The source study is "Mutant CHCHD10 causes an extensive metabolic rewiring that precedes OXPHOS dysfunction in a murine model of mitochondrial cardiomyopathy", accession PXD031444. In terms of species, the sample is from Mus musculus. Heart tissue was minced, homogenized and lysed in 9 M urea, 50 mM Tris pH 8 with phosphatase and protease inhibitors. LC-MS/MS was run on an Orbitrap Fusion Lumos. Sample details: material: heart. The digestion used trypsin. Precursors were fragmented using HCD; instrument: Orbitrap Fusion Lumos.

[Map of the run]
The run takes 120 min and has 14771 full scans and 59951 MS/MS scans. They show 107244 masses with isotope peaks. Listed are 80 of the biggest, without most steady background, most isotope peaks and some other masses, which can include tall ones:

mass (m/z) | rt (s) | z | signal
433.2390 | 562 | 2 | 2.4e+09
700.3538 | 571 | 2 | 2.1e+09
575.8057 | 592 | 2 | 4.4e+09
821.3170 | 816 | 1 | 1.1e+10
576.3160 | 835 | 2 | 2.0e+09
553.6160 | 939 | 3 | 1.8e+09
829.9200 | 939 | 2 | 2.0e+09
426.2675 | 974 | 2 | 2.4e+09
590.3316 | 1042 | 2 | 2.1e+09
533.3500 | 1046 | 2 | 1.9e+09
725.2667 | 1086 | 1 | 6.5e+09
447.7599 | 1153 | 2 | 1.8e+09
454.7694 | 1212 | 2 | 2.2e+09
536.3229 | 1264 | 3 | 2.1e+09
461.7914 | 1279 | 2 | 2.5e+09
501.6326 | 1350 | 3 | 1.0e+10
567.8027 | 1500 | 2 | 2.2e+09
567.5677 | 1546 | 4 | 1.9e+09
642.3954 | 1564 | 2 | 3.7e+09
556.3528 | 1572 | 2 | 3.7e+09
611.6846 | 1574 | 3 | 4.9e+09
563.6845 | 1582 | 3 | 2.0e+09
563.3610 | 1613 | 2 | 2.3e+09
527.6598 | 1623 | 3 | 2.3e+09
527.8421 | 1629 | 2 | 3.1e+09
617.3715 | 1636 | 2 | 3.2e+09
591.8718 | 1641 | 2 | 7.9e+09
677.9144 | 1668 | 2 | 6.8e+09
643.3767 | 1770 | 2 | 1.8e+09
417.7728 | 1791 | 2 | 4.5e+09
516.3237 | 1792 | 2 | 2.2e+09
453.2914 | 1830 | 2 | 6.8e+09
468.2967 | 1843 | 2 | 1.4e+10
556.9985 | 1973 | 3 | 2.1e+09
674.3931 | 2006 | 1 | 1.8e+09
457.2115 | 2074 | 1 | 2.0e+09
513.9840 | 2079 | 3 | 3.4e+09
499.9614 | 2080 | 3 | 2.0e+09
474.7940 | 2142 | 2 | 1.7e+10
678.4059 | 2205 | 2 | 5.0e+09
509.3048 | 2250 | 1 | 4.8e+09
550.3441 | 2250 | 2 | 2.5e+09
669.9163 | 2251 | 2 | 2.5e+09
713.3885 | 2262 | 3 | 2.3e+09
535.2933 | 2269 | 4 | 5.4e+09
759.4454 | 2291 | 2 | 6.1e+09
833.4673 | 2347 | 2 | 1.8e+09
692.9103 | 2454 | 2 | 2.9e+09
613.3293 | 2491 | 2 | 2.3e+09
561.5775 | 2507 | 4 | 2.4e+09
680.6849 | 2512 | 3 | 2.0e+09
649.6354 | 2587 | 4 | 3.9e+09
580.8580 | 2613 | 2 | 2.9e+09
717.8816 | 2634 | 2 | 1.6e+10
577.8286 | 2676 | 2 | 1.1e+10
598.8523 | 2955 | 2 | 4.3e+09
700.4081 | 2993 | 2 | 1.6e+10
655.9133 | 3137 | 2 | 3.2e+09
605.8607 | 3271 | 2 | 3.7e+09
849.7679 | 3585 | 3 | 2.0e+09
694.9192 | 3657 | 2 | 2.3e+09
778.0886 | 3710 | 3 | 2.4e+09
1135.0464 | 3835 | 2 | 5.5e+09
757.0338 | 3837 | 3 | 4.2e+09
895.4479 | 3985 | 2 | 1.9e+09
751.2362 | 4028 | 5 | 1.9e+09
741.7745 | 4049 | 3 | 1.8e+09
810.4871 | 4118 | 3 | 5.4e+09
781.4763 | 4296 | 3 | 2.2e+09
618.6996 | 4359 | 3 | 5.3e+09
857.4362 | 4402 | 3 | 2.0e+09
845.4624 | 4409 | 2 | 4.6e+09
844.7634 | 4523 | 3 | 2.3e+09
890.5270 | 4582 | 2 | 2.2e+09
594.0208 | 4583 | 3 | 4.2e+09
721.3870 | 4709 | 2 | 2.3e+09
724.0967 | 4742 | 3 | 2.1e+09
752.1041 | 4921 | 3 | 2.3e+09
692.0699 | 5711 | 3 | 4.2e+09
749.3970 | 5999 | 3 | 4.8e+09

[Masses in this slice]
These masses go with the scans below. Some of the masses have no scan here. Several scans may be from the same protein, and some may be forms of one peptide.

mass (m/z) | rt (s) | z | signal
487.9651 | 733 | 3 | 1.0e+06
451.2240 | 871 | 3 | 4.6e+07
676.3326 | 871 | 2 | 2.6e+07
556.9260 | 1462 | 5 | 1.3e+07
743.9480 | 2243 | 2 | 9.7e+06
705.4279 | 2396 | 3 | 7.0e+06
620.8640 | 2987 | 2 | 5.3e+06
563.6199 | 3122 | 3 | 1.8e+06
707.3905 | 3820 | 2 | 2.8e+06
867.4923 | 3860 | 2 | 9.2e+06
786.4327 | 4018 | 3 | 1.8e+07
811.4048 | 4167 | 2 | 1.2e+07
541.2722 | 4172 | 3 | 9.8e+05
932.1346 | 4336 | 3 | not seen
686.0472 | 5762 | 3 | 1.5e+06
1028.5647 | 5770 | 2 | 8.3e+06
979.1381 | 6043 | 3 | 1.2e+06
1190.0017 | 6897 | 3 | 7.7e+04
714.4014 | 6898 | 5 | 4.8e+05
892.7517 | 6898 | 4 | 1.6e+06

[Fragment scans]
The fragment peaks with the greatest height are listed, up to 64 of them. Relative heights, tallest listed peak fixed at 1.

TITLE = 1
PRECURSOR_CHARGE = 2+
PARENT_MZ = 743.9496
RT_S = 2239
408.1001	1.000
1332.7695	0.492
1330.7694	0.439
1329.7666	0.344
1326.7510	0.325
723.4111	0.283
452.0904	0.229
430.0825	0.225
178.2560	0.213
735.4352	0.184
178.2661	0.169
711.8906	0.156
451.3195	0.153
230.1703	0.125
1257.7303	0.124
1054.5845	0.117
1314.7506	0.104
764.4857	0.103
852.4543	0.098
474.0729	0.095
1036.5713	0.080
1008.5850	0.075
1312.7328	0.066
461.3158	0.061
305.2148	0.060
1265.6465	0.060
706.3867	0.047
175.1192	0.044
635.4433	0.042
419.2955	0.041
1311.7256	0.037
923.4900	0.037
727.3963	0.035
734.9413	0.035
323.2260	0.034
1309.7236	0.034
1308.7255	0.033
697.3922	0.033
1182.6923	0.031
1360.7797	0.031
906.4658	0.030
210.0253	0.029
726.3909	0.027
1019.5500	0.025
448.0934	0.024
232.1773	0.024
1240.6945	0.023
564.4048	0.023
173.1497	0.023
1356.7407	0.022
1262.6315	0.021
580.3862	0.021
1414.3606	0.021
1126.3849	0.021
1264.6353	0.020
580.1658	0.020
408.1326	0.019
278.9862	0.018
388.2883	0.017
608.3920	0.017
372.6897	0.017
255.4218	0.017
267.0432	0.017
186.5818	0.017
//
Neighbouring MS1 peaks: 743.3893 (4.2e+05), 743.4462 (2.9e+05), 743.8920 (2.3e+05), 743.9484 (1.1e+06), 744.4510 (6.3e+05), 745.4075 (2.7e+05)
Shortlist:
- (tmtpro)-RFDEAIK(tmtpro), probability 99%
From: ATP-dependent 6-phosphofructokinase, muscle type (Pfkm, P47857)
Ion assignments:
451.3195 y(1) +K(tmtpro)
564.4048 y(2) +I
635.4433 y(3) +A
764.4857 y(4) +E
461.3158 b(1) +(tmtpro)-R
723.4111 b(3) +FD
852.4543 b(4) +E
923.4900 b(5) +A
1036.5713 b(6) +I
706.3867 b(3)-NH3
906.4658 b(5)-NH3
1019.5500 b(6)-NH3
580.3862 a(2)
1008.5850 a(6)
734.9413 p-H2O 2+
735.4352 p-NH3 2+
305.2148 whole tag

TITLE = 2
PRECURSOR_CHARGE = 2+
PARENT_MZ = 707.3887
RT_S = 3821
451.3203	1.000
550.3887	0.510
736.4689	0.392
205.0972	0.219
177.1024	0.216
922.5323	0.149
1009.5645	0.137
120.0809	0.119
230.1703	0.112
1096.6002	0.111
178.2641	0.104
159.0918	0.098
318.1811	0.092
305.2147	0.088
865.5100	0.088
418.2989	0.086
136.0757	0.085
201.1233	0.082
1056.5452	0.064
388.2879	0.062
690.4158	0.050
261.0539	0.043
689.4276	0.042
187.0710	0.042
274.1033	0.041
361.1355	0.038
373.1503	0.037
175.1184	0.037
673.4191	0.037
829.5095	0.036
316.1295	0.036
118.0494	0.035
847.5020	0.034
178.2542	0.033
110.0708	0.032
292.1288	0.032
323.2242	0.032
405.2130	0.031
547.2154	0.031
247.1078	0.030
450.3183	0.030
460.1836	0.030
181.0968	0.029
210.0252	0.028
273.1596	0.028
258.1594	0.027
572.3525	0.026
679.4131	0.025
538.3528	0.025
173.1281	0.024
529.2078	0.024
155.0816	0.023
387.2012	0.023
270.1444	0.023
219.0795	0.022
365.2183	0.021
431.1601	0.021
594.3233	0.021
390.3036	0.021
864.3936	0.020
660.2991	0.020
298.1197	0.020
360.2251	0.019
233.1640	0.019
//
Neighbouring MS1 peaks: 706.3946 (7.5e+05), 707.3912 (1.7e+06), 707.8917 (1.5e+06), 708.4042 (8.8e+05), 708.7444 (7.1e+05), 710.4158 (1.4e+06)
Shortlist:
- GFLSSGEWVK(tmtpro), probability 99%
From: Malonyl-CoA decarboxylase, mitochondrial (Mlycd, Q99J39)
Ion assignments:
451.3203 y(1) +K(tmtpro)
550.3887 y(2) +V
736.4689 y(3) +W
865.5100 y(4) +E
922.5323 y(5) +G
1009.5645 y(6) +S
1096.6002 y(7) +S
205.0972 b(2) +GF
318.1811 b(3) +L
405.2130 b(4) +S
864.3936 b(8)
847.5020 y(4)-H2O
387.2012 b(4)-H2O
660.2991 b(7)-H2O
177.1024 a(2)
173.1281 LS-CO internal
187.0710 GE internal
201.1233 LS internal
274.1033 SGE internal
298.1197 EW-H2O internal
316.1295 EW internal
361.1355 SSGE internal
373.1503 GEW internal
460.1836 SGEW internal
120.0809 F immonium
159.0918 W immonium
305.2147 whole tag

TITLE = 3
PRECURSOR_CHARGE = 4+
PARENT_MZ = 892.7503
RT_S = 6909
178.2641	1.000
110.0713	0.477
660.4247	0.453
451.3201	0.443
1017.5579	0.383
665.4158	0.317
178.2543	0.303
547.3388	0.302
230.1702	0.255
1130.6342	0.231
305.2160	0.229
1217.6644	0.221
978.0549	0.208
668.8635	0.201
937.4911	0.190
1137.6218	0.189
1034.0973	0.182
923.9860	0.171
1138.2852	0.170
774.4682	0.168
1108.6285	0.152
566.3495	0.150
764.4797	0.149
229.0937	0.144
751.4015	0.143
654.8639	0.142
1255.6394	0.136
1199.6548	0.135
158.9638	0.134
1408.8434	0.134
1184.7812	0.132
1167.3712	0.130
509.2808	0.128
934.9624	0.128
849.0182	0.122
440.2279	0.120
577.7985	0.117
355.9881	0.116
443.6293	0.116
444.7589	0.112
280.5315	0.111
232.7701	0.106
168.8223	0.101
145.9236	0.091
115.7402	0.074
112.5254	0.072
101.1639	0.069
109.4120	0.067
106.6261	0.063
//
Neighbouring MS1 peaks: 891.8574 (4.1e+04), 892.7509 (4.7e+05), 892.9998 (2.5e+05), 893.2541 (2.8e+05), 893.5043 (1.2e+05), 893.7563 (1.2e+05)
Shortlist:
- (tmtpro)-ELINNELSHFLEEIK(tmtpro)EQEVVDK(tmtpro), probability 99%
From: Protein S100-B (S100b, P50114)
Ion assignments:
451.3201 y(1) +K(tmtpro)
566.3495 y(2) +D
665.4158 y(3) +V
764.4797 y(4) +V
1034.0973 y(12) 2+
547.3388 b(2) +(tmtpro)-EL
660.4247 b(3) +I
774.4682 b(4) +N
1017.5579 b(6) +NE
1130.6342 b(7) +L
1217.6644 b(8) +S
751.4015 b(10) 2+ +HF
1199.6548 b(8)-H2O
668.8635 b(9)-H2O 2+
229.0937 NN internal
110.0713 H immonium
305.2160 whole tag

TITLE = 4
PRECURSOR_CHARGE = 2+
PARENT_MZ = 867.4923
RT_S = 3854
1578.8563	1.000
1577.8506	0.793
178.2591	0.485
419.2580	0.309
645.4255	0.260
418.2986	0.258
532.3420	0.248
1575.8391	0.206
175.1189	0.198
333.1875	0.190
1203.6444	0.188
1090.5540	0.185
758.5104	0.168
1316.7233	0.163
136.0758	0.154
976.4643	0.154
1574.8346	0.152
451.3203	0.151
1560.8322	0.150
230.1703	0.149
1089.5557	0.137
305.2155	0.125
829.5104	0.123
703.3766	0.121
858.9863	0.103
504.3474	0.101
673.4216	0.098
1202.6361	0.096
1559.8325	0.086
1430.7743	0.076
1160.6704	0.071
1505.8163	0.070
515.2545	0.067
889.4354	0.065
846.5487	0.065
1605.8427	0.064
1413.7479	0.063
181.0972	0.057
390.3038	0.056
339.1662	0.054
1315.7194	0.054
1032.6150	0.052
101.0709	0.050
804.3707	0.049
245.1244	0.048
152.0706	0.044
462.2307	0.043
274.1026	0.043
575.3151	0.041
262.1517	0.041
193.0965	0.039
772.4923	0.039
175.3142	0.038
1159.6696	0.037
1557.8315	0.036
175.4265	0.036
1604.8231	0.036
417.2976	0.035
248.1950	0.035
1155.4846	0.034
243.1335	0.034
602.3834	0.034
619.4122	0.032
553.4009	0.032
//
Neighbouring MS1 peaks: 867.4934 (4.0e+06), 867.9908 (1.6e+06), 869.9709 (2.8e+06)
Shortlist:
- (tmtpro)-NLLLSGEQLEASR, probability 99%
From: Sideroflexin-3 (Sfxn3, Q91V61)
Ion assignments:
175.1189 y(1) +R
262.1517 y(2) +S
333.1875 y(3) +A
462.2307 y(4) +E
575.3151 y(5) +L
703.3766 y(6) +Q
889.4354 y(8) +GE
976.4643 y(9) +S
1089.5557 y(10) +L
1202.6361 y(11) +L
1315.7194 y(12) +L
419.2580 b(1) +(tmtpro)-N
532.3420 b(2) +L
645.4255 b(3) +L
758.5104 b(4) +L
1159.6696 b(8)
245.1244 y(2)-NH3
504.3474 a(2)
858.9863 p-NH3 2+
274.1026 SGE internal
101.0709 Q immonium
305.2155 whole tag
1090.5540 y(10) isotope

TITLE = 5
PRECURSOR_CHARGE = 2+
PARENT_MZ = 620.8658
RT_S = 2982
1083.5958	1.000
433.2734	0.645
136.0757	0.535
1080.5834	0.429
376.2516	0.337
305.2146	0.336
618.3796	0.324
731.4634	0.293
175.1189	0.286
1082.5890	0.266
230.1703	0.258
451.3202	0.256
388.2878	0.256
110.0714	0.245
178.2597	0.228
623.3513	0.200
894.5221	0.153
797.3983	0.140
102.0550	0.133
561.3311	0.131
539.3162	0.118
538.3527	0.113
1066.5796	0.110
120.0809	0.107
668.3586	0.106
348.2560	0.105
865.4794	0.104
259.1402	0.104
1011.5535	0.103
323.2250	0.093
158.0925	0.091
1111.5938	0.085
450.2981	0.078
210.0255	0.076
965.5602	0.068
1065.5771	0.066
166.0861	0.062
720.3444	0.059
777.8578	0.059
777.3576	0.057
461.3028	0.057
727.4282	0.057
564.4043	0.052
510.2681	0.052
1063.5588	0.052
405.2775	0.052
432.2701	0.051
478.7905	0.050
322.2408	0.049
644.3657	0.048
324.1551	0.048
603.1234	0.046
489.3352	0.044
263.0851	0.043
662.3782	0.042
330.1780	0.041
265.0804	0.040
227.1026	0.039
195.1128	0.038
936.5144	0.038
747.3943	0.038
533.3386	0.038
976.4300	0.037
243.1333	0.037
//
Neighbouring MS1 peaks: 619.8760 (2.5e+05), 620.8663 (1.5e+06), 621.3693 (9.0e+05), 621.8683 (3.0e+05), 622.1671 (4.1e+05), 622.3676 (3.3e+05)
Shortlist:
- (tmtpro)-ALEIYATR, probability 99%
From: Kinesin light chain 2 (Klc2, O88448)
Ion assignments:
175.1189 y(1) +R
510.2681 y(4) +YAT
623.3513 y(5) +I
865.4794 y(7) +LE
376.2516 b(1) +(tmtpro)-A
489.3352 b(2) +L
618.3796 b(3) +E
731.4634 b(4) +I
894.5221 b(5) +Y
965.5602 b(6) +A
158.0925 y(1)-NH3
259.1402 y(2)-NH3
330.1780 y(3)-NH3
348.2560 a(1)
102.0550 E immonium
136.0757 Y immonium
305.2146 whole tag

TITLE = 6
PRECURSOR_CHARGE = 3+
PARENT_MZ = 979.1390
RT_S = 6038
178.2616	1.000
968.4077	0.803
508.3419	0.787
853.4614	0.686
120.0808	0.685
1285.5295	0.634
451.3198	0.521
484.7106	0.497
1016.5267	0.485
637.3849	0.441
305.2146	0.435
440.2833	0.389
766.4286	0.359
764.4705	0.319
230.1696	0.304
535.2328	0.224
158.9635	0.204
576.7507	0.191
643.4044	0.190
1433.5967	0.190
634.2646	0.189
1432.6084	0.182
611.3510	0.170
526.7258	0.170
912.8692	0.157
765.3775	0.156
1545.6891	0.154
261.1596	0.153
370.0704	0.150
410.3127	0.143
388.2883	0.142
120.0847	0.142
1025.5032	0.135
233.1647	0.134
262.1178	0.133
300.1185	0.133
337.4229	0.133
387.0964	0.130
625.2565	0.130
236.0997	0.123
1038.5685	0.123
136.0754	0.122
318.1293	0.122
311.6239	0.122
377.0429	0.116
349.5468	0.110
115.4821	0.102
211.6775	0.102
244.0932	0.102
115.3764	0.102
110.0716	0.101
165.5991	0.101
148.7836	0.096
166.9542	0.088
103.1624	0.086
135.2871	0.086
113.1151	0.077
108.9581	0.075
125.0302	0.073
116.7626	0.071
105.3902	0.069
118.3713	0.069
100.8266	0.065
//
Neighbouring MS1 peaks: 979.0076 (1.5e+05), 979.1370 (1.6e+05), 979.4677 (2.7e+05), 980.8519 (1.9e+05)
Shortlist:
- (tmtpro)-C(cam)N(-nh3)ENYTTDFIFNLYSEEGK(tmtpro), probability 35%
- (tmtpro)-C(cam)NEN(-nh3)YTTDFIFNLYSEEGK(tmtpro), probability 35%
From: ATP-dependent 6-phosphofructokinase, muscle type (Pfkm, P47857), if the peptide is right
Ion assignments (top candidate):
451.3198 y(1) +K(tmtpro)
508.3419 y(2) +G
637.3849 y(3) +E
766.4286 y(4) +E
853.4614 y(5) +S
1016.5267 y(6) +Y
968.4077 b(5)
1285.5295 b(8) +TTD
1432.6084 b(9) +F
1545.6891 b(10) +I
233.1647 FI-CO internal
244.0932 EN internal
261.1596 FI internal
262.1178 FN internal
300.1185 TTD-H2O internal
318.1293 TTD internal
120.0808 F immonium
136.0754 Y immonium
305.2146 whole tag

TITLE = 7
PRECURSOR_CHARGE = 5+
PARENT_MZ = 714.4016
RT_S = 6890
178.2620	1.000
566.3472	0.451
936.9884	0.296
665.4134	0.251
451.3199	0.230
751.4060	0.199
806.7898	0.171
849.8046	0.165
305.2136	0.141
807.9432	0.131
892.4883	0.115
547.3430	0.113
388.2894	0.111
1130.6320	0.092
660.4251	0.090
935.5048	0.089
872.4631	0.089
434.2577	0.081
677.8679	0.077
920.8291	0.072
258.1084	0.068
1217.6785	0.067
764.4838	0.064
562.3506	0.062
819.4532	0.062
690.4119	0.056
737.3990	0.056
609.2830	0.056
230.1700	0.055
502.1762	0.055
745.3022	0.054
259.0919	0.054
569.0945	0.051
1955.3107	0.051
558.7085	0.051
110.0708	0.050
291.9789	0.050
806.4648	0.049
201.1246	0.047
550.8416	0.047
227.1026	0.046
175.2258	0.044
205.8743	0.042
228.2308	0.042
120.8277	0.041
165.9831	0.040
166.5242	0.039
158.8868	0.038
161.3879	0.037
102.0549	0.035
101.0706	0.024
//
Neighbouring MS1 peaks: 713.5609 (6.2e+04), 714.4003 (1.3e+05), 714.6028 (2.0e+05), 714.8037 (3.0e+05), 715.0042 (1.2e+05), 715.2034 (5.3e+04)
Same neutral mass as scan 3, in a different charge state and at about the same time. The peaks in common include that scan's b(3), b(7), b(8), b(10) 2+, y(1), y(2), y(3) and y(4).
Shortlist:
- (tmtpro)-ELINNELSHFLEEIK(tmtpro)EQEVVDK(tmtpro), probability 99%
From: Protein S100-B (S100b, P50114)
Ion assignments:
451.3199 y(1) +K(tmtpro)
566.3472 y(2) +D
665.4134 y(3) +V
764.4838 y(4) +V
434.2577 b(1) +(tmtpro)-E
547.3430 b(2) +L
660.4251 b(3) +I
1130.6320 b(7)
1217.6785 b(8) +S
677.8679 b(9) 2+ +H
751.4060 b(10) 2+ +F
807.9432 b(11) 2+ +L
872.4631 b(12) 2+ +E
936.9884 b(13) 2+ +E
806.7898 b(15) 3+ +IK(tmtpro)
849.8046 b(16) 3+ +E
892.4883 b(17) 3+ +Q
935.5048 b(18) 3+ +E
201.1246 LS internal
258.1084 EQ internal
259.0919 EE internal
562.3506 K(tmtpro)E internal
690.4119 K(tmtpro)EQ internal
819.4532 K(tmtpro)EQE internal
101.0706 Q immonium
102.0549 E immonium
110.0708 H immonium
305.2136 whole tag

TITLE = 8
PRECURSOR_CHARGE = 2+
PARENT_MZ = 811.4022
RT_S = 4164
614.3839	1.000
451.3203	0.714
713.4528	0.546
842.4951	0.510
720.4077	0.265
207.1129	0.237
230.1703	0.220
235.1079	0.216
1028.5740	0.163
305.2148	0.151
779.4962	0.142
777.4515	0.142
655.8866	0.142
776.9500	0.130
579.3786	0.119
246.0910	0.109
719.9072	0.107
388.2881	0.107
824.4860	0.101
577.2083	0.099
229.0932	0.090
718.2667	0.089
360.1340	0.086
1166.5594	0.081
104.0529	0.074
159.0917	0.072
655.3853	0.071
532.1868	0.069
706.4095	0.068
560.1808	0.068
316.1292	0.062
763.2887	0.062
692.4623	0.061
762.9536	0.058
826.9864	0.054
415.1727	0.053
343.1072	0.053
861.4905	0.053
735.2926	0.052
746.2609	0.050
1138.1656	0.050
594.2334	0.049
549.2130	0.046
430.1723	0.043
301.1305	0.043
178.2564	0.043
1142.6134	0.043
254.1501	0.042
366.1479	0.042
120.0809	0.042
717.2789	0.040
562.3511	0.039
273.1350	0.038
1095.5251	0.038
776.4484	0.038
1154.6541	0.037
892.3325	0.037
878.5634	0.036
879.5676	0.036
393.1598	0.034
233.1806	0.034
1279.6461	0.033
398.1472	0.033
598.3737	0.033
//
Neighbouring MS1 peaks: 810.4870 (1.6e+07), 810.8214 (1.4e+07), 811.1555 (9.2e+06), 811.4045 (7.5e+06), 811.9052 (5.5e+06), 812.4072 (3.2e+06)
Shortlist:
- SFMNNWEVYK(tmtpro), probability 99%
From: ATP-dependent 6-phosphofructokinase, muscle type (Pfkm, P47857)
Ion assignments:
451.3203 y(1) +K(tmtpro)
614.3839 y(2) +Y
713.4528 y(3) +V
842.4951 y(4) +E
1028.5740 y(5) +W
1142.6134 y(6) +N
235.1079 b(2) +SF
366.1479 b(3) +M
594.2334 b(5) +NN
824.4860 y(4)-H2O
577.2083 b(5)-NH3
763.2887 b(6)-NH3
892.3325 b(7)-NH3
207.1129 a(2)
229.0932 NN internal
246.0910 MN internal
273.1350 NW-CO internal
301.1305 NW internal
316.1292 WE internal
360.1340 MNN internal
393.1598 FMN internal
415.1727 NNW internal
430.1723 NWE internal
104.0529 M immonium
120.0809 F immonium
159.0917 W immonium
305.2148 whole tag

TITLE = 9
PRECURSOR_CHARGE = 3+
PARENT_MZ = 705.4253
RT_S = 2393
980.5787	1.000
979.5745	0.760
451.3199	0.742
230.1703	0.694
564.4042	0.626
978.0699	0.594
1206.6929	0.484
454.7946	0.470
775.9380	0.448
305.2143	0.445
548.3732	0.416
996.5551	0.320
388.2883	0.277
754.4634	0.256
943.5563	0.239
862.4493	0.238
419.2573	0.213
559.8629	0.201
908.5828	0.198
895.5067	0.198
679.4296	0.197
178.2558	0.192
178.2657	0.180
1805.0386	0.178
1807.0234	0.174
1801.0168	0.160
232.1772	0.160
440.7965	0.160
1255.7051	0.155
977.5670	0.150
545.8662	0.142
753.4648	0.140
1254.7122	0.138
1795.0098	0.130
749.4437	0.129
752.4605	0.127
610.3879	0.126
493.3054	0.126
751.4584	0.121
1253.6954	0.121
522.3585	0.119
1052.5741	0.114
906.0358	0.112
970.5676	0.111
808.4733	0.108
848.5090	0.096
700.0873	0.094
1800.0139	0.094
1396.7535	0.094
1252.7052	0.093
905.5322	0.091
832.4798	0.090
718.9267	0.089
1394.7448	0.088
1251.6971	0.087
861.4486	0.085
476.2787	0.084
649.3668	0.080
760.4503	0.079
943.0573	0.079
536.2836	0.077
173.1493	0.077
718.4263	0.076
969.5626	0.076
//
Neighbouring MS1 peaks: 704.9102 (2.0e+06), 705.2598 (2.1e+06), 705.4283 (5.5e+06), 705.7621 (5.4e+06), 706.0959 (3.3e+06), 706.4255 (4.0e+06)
Shortlist:
- (tmtpro)-NGK(tmtpro)PITSEDIK(tmtpro), probability 99%
From: ATP-dependent 6-phosphofructokinase, muscle type (Pfkm, P47857)
Ion assignments:
451.3199 y(1) +K(tmtpro)
564.4042 y(2) +I
679.4296 y(3) +D
808.4733 y(4) +E
895.5067 y(5) +S
996.5551 y(6) +T
1206.6929 y(8) +PI
848.5090 y(10) 2+ +GK(tmtpro)
419.2573 b(1) +(tmtpro)-N
476.2787 b(2) +G
908.5828 b(3) +K(tmtpro)
454.7946 b(3) 2+
559.8629 b(5) 2+ +PI
610.3879 b(6) 2+ +T
718.4263 b(8) 2+ +SE
775.9380 b(9) 2+ +D
832.4798 b(10) 2+ +I
305.2143 whole tag
718.9267 b(8) 2+ isotope

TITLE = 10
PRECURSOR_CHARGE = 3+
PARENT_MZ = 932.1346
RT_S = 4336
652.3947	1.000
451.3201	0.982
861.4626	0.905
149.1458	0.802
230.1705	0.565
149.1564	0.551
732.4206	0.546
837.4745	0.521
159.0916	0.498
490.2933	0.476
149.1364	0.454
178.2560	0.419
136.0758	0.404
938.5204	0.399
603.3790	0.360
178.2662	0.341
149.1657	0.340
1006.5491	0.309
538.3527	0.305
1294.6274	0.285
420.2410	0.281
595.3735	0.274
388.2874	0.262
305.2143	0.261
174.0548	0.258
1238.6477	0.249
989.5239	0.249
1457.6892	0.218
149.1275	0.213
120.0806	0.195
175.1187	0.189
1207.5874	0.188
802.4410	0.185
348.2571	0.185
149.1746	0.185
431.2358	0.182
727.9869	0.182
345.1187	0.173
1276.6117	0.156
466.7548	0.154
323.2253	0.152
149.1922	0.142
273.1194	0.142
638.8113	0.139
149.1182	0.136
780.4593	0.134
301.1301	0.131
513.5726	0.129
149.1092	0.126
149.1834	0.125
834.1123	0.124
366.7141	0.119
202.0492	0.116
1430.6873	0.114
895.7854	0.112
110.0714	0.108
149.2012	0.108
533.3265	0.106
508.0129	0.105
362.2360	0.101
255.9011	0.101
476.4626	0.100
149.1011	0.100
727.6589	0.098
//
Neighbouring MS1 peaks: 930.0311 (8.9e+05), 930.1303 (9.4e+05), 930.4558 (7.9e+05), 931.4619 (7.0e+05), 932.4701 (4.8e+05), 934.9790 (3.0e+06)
Shortlist:
- (tmtpro)-GQIEEAGW(diox)SYVGGWTGQGGSK(tmtpro), probability 90%
From: ATP-dependent 6-phosphofructokinase, muscle type (Pfkm, P47857)
Ion assignments:
451.3201 y(1) +K(tmtpro)
538.3527 y(2) +S
595.3735 y(3) +G
652.3947 y(4) +G
780.4593 y(5) +Q
837.4745 y(6) +G
938.5204 y(7) +T
1238.6477 y(10) +GGW
362.2360 b(1) +(tmtpro)-G
490.2933 b(2) +Q
603.3790 b(3) +I
732.4206 b(4) +E
861.4626 b(5) +E
989.5239 b(7) +AG
1207.5874 b(8) +W(diox)
1294.6274 b(9) +S
1457.6892 b(10) +Y
1276.6117 b(9)-H2O
301.1301 GGW internal
136.0758 Y immonium
159.0916 W immonium
305.2143 whole tag

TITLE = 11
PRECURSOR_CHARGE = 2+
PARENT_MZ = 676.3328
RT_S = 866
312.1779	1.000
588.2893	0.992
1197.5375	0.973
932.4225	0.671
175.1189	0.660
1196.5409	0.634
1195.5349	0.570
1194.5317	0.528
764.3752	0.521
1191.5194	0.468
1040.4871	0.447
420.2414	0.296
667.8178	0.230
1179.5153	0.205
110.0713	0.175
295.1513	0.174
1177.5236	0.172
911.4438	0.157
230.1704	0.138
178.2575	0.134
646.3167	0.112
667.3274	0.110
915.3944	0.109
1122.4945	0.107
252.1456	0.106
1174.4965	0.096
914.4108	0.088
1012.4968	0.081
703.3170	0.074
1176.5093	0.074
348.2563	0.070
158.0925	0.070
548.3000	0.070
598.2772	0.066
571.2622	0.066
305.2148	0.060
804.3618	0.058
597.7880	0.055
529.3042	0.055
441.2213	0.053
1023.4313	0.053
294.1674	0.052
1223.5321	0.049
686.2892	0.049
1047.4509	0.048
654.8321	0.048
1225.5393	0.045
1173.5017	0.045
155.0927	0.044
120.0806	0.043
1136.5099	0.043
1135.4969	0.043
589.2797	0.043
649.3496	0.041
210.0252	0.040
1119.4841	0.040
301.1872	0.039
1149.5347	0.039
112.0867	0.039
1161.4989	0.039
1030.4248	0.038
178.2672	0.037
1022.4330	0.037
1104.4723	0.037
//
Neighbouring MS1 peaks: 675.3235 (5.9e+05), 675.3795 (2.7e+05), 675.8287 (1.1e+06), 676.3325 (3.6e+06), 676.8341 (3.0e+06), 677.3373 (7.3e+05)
Shortlist:
- (tmtpro)-DQTDFEHR, probability 99%
From: ATP-dependent 6-phosphofructokinase, muscle type (Pfkm, P47857)
Ion assignments:
175.1189 y(1) +R
312.1779 y(2) +H
441.2213 y(3) +E
588.2893 y(4) +F
703.3170 y(5) +D
804.3618 y(6) +T
932.4225 y(7) +Q
420.2414 b(1) +(tmtpro)-D
548.3000 b(2) +Q
649.3496 b(3) +T
764.3752 b(4) +D
911.4438 b(5) +F
1040.4871 b(6) +E
589.2797 b(7) 2+ +H
158.0925 y(1)-NH3
294.1674 y(2)-H2O
295.1513 y(2)-NH3
571.2622 y(4)-NH3
686.2892 y(5)-NH3
914.4108 y(7)-H2O
915.3944 y(7)-NH3
1012.4968 a(6)
667.3274 p-H2O 2+
667.8178 p-NH3 2+
110.0713 H immonium
112.0867 R-NH3 immonium
120.0806 F immonium
305.2148 whole tag

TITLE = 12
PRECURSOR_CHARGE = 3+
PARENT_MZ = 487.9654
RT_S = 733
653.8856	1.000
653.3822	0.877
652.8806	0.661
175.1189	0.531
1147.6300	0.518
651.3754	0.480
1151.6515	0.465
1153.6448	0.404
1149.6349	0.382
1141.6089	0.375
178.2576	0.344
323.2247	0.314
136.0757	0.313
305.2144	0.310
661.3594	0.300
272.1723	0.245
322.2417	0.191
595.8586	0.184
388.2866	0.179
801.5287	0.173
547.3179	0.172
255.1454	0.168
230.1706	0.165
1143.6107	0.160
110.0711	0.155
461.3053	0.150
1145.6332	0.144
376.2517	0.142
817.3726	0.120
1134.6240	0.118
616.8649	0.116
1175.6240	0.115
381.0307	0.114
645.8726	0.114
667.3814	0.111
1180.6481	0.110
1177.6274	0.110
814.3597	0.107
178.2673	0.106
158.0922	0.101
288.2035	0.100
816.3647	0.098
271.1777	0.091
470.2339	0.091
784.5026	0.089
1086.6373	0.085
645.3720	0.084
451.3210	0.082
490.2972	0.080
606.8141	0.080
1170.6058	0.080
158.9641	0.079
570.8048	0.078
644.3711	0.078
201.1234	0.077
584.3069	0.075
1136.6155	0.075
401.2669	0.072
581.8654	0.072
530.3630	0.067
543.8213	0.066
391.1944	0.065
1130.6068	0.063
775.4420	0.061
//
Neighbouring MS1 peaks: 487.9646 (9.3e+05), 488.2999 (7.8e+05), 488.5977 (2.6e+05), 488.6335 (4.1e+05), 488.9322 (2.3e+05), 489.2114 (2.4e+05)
Shortlist:
- (tmtpro)-ANGNPK(tmtpro)PR, probability 99%
From: Isoform 2 of Neuronal cell adhesion molecule (Nrcam, Q810U4-2) (or a close relative)
Ion assignments:
175.1189 y(1) +R
272.1723 y(2) +P
801.5287 y(4) +PK(tmtpro)
401.2669 y(4) 2+
1086.6373 y(7) +NGN
543.8213 y(7) 2+
376.2517 b(1) +(tmtpro)-A
490.2972 b(2) +N
547.3179 b(3) +G
661.3594 b(4) +N
595.8586 b(6) 2+ +PK(tmtpro)
158.0922 y(1)-NH3
255.1454 y(2)-NH3
784.5026 y(4)-NH3
305.2144 whole tag

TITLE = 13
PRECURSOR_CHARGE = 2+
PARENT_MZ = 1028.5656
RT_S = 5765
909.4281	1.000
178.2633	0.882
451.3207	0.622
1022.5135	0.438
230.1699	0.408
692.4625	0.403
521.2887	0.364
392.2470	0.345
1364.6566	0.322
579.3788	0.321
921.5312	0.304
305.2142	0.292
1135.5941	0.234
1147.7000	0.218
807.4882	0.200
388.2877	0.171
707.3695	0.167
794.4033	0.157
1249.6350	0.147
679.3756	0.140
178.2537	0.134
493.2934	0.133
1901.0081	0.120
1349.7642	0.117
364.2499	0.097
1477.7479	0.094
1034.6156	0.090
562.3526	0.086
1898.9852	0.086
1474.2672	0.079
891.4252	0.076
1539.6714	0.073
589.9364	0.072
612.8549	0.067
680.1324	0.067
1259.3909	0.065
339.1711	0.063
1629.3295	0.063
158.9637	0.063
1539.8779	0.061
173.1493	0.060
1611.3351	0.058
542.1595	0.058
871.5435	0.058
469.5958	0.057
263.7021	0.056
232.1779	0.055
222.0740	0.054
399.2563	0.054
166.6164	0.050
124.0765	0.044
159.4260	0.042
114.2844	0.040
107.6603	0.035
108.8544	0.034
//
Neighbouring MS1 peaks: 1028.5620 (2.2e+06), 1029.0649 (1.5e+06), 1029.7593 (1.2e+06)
Shortlist:
- (tmtpro)-SEWSDLLNDLQK(tmtpro), probability 99%
From: ATP-dependent 6-phosphofructokinase, muscle type (Pfkm, P47857)
Ion assignments:
451.3207 y(1) +K(tmtpro)
579.3788 y(2) +Q
692.4625 y(3) +L
807.4882 y(4) +D
921.5312 y(5) +N
1034.6156 y(6) +L
1147.7000 y(7) +L
1349.7642 y(9) +SD
392.2470 b(1) +(tmtpro)-S
521.2887 b(2) +E
707.3695 b(3) +W
794.4033 b(4) +S
909.4281 b(5) +D
1022.5135 b(6) +L
1135.5941 b(7) +L
1249.6350 b(8) +N
1364.6566 b(9) +D
1477.7479 b(10) +L
562.3526 y(2)-NH3
364.2499 a(1)
493.2934 a(2)
679.3756 a(3)
305.2142 whole tag

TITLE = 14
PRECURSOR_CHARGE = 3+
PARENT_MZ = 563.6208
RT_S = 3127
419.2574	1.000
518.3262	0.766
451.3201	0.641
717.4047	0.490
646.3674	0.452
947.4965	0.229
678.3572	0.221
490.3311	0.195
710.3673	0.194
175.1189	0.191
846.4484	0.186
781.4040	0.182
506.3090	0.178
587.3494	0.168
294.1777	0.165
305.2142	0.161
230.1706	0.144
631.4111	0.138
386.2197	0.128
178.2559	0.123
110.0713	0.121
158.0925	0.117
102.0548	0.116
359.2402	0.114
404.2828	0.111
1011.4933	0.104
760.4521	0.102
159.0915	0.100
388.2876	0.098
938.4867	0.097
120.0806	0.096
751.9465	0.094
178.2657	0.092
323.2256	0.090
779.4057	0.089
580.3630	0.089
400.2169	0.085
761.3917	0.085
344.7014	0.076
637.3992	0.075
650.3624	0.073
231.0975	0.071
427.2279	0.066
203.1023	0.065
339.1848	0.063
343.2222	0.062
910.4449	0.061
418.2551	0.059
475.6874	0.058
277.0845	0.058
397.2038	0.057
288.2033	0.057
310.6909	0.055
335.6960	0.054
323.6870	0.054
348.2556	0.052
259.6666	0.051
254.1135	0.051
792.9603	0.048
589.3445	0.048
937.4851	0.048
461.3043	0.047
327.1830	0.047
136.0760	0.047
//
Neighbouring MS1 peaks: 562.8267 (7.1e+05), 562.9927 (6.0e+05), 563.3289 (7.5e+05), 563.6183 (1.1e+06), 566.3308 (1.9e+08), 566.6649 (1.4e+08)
Shortlist:
- (tmtpro)-NVC(cam)TEAGM(ox)FAIR, probability 99%
From: 26S proteasome regulatory subunit 10B (Psmc6, P62334)
Ion assignments:
175.1189 y(1) +R
288.2033 y(2) +I
359.2402 y(3) +A
506.3090 y(4) +F
710.3673 y(6) +GM(ox)
781.4040 y(7) +A
910.4449 y(8) +E
1011.4933 y(9) +T
419.2574 b(1) +(tmtpro)-N
518.3262 b(2) +V
678.3572 b(3) +C(cam)
779.4057 b(4) +T
158.0925 y(1)-NH3
589.3445 y(5)-CH4SO
646.3674 y(6)-CH4SO
717.4047 y(7)-CH4SO
846.4484 y(8)-CH4SO
947.4965 y(9)-CH4SO
761.3917 b(4)-H2O
490.3311 a(2)
650.3624 a(3)
203.1023 TE-CO internal
231.0975 TE internal
102.0548 E immonium
120.0806 F immonium
305.2142 whole tag

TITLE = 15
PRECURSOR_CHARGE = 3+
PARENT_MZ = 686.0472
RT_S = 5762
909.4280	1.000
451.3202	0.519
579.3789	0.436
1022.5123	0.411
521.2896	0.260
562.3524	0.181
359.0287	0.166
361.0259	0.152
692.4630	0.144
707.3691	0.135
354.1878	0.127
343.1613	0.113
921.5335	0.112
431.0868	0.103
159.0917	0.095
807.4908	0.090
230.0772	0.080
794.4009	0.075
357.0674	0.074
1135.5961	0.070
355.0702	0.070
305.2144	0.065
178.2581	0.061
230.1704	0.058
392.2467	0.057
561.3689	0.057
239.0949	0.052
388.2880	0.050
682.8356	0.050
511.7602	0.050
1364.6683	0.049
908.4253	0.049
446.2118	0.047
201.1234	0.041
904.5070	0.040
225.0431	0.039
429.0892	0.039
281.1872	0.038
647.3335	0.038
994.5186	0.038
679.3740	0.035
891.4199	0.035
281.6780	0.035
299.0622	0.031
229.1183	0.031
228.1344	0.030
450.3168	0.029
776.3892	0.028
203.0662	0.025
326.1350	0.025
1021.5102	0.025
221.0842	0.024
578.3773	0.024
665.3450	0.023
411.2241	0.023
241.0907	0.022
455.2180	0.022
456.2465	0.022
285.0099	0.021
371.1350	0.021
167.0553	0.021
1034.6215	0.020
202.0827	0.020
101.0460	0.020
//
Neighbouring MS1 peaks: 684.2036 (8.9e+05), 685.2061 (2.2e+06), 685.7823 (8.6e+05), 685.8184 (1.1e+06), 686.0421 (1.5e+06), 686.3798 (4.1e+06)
Same neutral mass as scan 13, at another charge and at about the same time. Shared peaks include scan 13's b(7), b(9), y(1), y(2), y(3), y(4), y(5) and y(6).
Shortlist:
- (tmtpro)-SEWSDLLNDLQK(tmtpro), probability 99%
From: ATP-dependent 6-phosphofructokinase, muscle type (Pfkm, P47857)
Ion assignments:
451.3202 y(1) +K(tmtpro)
579.3789 y(2) +Q
692.4630 y(3) +L
807.4908 y(4) +D
921.5335 y(5) +N
1034.6215 y(6) +L
392.2467 b(1) +(tmtpro)-S
521.2896 b(2) +E
707.3691 b(3) +W
794.4009 b(4) +S
909.4280 b(5) +D
1022.5123 b(6) +L
1135.5961 b(7) +L
1364.6683 b(9) +ND
561.3689 y(2)-H2O
562.3524 y(2)-NH3
281.6780 y(2)-NH3 2+
904.5070 y(5)-NH3
776.3892 b(4)-H2O
891.4199 b(5)-H2O
679.3740 a(3)
994.5186 a(6)
201.1234 DL-CO internal
202.0827 ND-CO internal
203.0662 SD internal
228.1344 LN internal
229.1183 DL internal
230.0772 ND internal
343.1613 LND internal
456.2465 DLLN internal
159.0917 W immonium
305.2144 whole tag

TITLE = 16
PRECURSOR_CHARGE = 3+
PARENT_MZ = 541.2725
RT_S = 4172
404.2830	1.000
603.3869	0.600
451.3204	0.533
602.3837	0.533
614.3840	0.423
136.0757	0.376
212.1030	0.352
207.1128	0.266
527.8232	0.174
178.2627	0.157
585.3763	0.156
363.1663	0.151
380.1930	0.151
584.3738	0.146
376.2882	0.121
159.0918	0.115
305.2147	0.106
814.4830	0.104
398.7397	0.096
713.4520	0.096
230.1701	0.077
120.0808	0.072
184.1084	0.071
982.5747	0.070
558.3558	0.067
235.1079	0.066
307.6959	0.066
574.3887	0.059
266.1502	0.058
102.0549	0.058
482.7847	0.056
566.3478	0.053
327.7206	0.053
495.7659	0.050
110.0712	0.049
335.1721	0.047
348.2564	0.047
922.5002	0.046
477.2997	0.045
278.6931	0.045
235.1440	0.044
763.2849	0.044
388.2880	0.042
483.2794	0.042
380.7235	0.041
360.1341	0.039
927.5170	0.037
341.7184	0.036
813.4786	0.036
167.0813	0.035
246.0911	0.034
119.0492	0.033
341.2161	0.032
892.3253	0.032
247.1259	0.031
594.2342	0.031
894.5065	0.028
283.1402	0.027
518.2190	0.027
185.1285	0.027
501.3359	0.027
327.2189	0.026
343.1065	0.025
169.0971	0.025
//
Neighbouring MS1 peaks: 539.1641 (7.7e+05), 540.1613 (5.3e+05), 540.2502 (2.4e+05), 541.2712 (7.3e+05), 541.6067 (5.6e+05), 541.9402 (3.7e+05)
The same neutral mass as scan 8, at another charge and at about the same time. Recurring here: that scan's b(2), b(5), y(1), y(2) and y(3).
Shortlist:
- SFMNNWEVYK(tmtpro), probability 99%
From: ATP-dependent 6-phosphofructokinase, muscle type (Pfkm, P47857)
Ion assignments:
451.3204 y(1) +K(tmtpro)
614.3840 y(2) +Y
307.6959 y(2) 2+
713.4520 y(3) +V
235.1079 b(2) +SF
594.2342 b(5) +MNN
763.2849 b(6)-NH3
892.3253 b(7)-NH3
207.1128 a(2)
360.1341 MNN internal
102.0549 E immonium
120.0808 F immonium
136.0757 Y immonium
159.0918 W immonium
305.2147 whole tag

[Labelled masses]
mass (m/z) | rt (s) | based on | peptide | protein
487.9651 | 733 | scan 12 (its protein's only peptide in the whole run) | (tmtpro)-ANGNPK(tmtpro)PR | Nrcam (or a close relative) (rests on one peptide)
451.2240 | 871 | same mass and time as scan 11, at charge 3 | (tmtpro)-DQTDFEHR | Pfkm
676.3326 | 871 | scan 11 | (tmtpro)-DQTDFEHR | Pfkm
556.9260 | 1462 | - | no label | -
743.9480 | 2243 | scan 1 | (tmtpro)-RFDEAIK(tmtpro) | Pfkm
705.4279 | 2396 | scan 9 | (tmtpro)-NGK(tmtpro)PITSEDIK(tmtpro) | Pfkm
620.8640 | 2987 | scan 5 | (tmtpro)-ALEIYATR | Klc2
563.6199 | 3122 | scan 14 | (tmtpro)-NVC(cam)TEAGM(ox)FAIR | Psmc6
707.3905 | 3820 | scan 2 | GFLSSGEWVK(tmtpro) | Mlycd
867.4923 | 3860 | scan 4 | (tmtpro)-NLLLSGEQLEASR | Sfxn3
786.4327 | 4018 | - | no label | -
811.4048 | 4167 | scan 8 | SFMNNWEVYK(tmtpro) | Pfkm
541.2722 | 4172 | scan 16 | SFMNNWEVYK(tmtpro) | Pfkm
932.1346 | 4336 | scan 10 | (tmtpro)-GQIEEAGW(diox)SYVGGWTGQGGSK(tmtpro) | Pfkm
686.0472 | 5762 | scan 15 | (tmtpro)-SEWSDLLNDLQK(tmtpro) | Pfkm
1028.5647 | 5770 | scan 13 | (tmtpro)-SEWSDLLNDLQK(tmtpro) | Pfkm
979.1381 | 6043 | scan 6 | (tmtpro)-C(cam)N(-nh3)ENYTTDFIFNLYSEEGK(tmtpro) (only a guess) | Pfkm, if the peptide is right
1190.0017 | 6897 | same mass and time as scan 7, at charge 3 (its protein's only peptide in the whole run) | (tmtpro)-ELINNELSHFLEEIK(tmtpro)EQEVVDK(tmtpro) | S100b (rests on one peptide)
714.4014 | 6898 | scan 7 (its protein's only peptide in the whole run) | (tmtpro)-ELINNELSHFLEEIK(tmtpro)EQEVVDK(tmtpro) | S100b (rests on one peptide)
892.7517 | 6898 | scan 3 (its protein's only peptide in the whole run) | (tmtpro)-ELINNELSHFLEEIK(tmtpro)EQEVVDK(tmtpro) | S100b (rests on one peptide)

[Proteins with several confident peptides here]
- Scans 1, 8, 9, 10, 11, 13, 15 and 16: 6 peptides of ATP-dependent 6-phosphofructokinase, muscle type (Pfkm, P47857). These scans cover residues 130-141, 270-280, 366-372, 377-386, 446-466 and 728-735 of its 780 residues. Scan 6 may belong here too.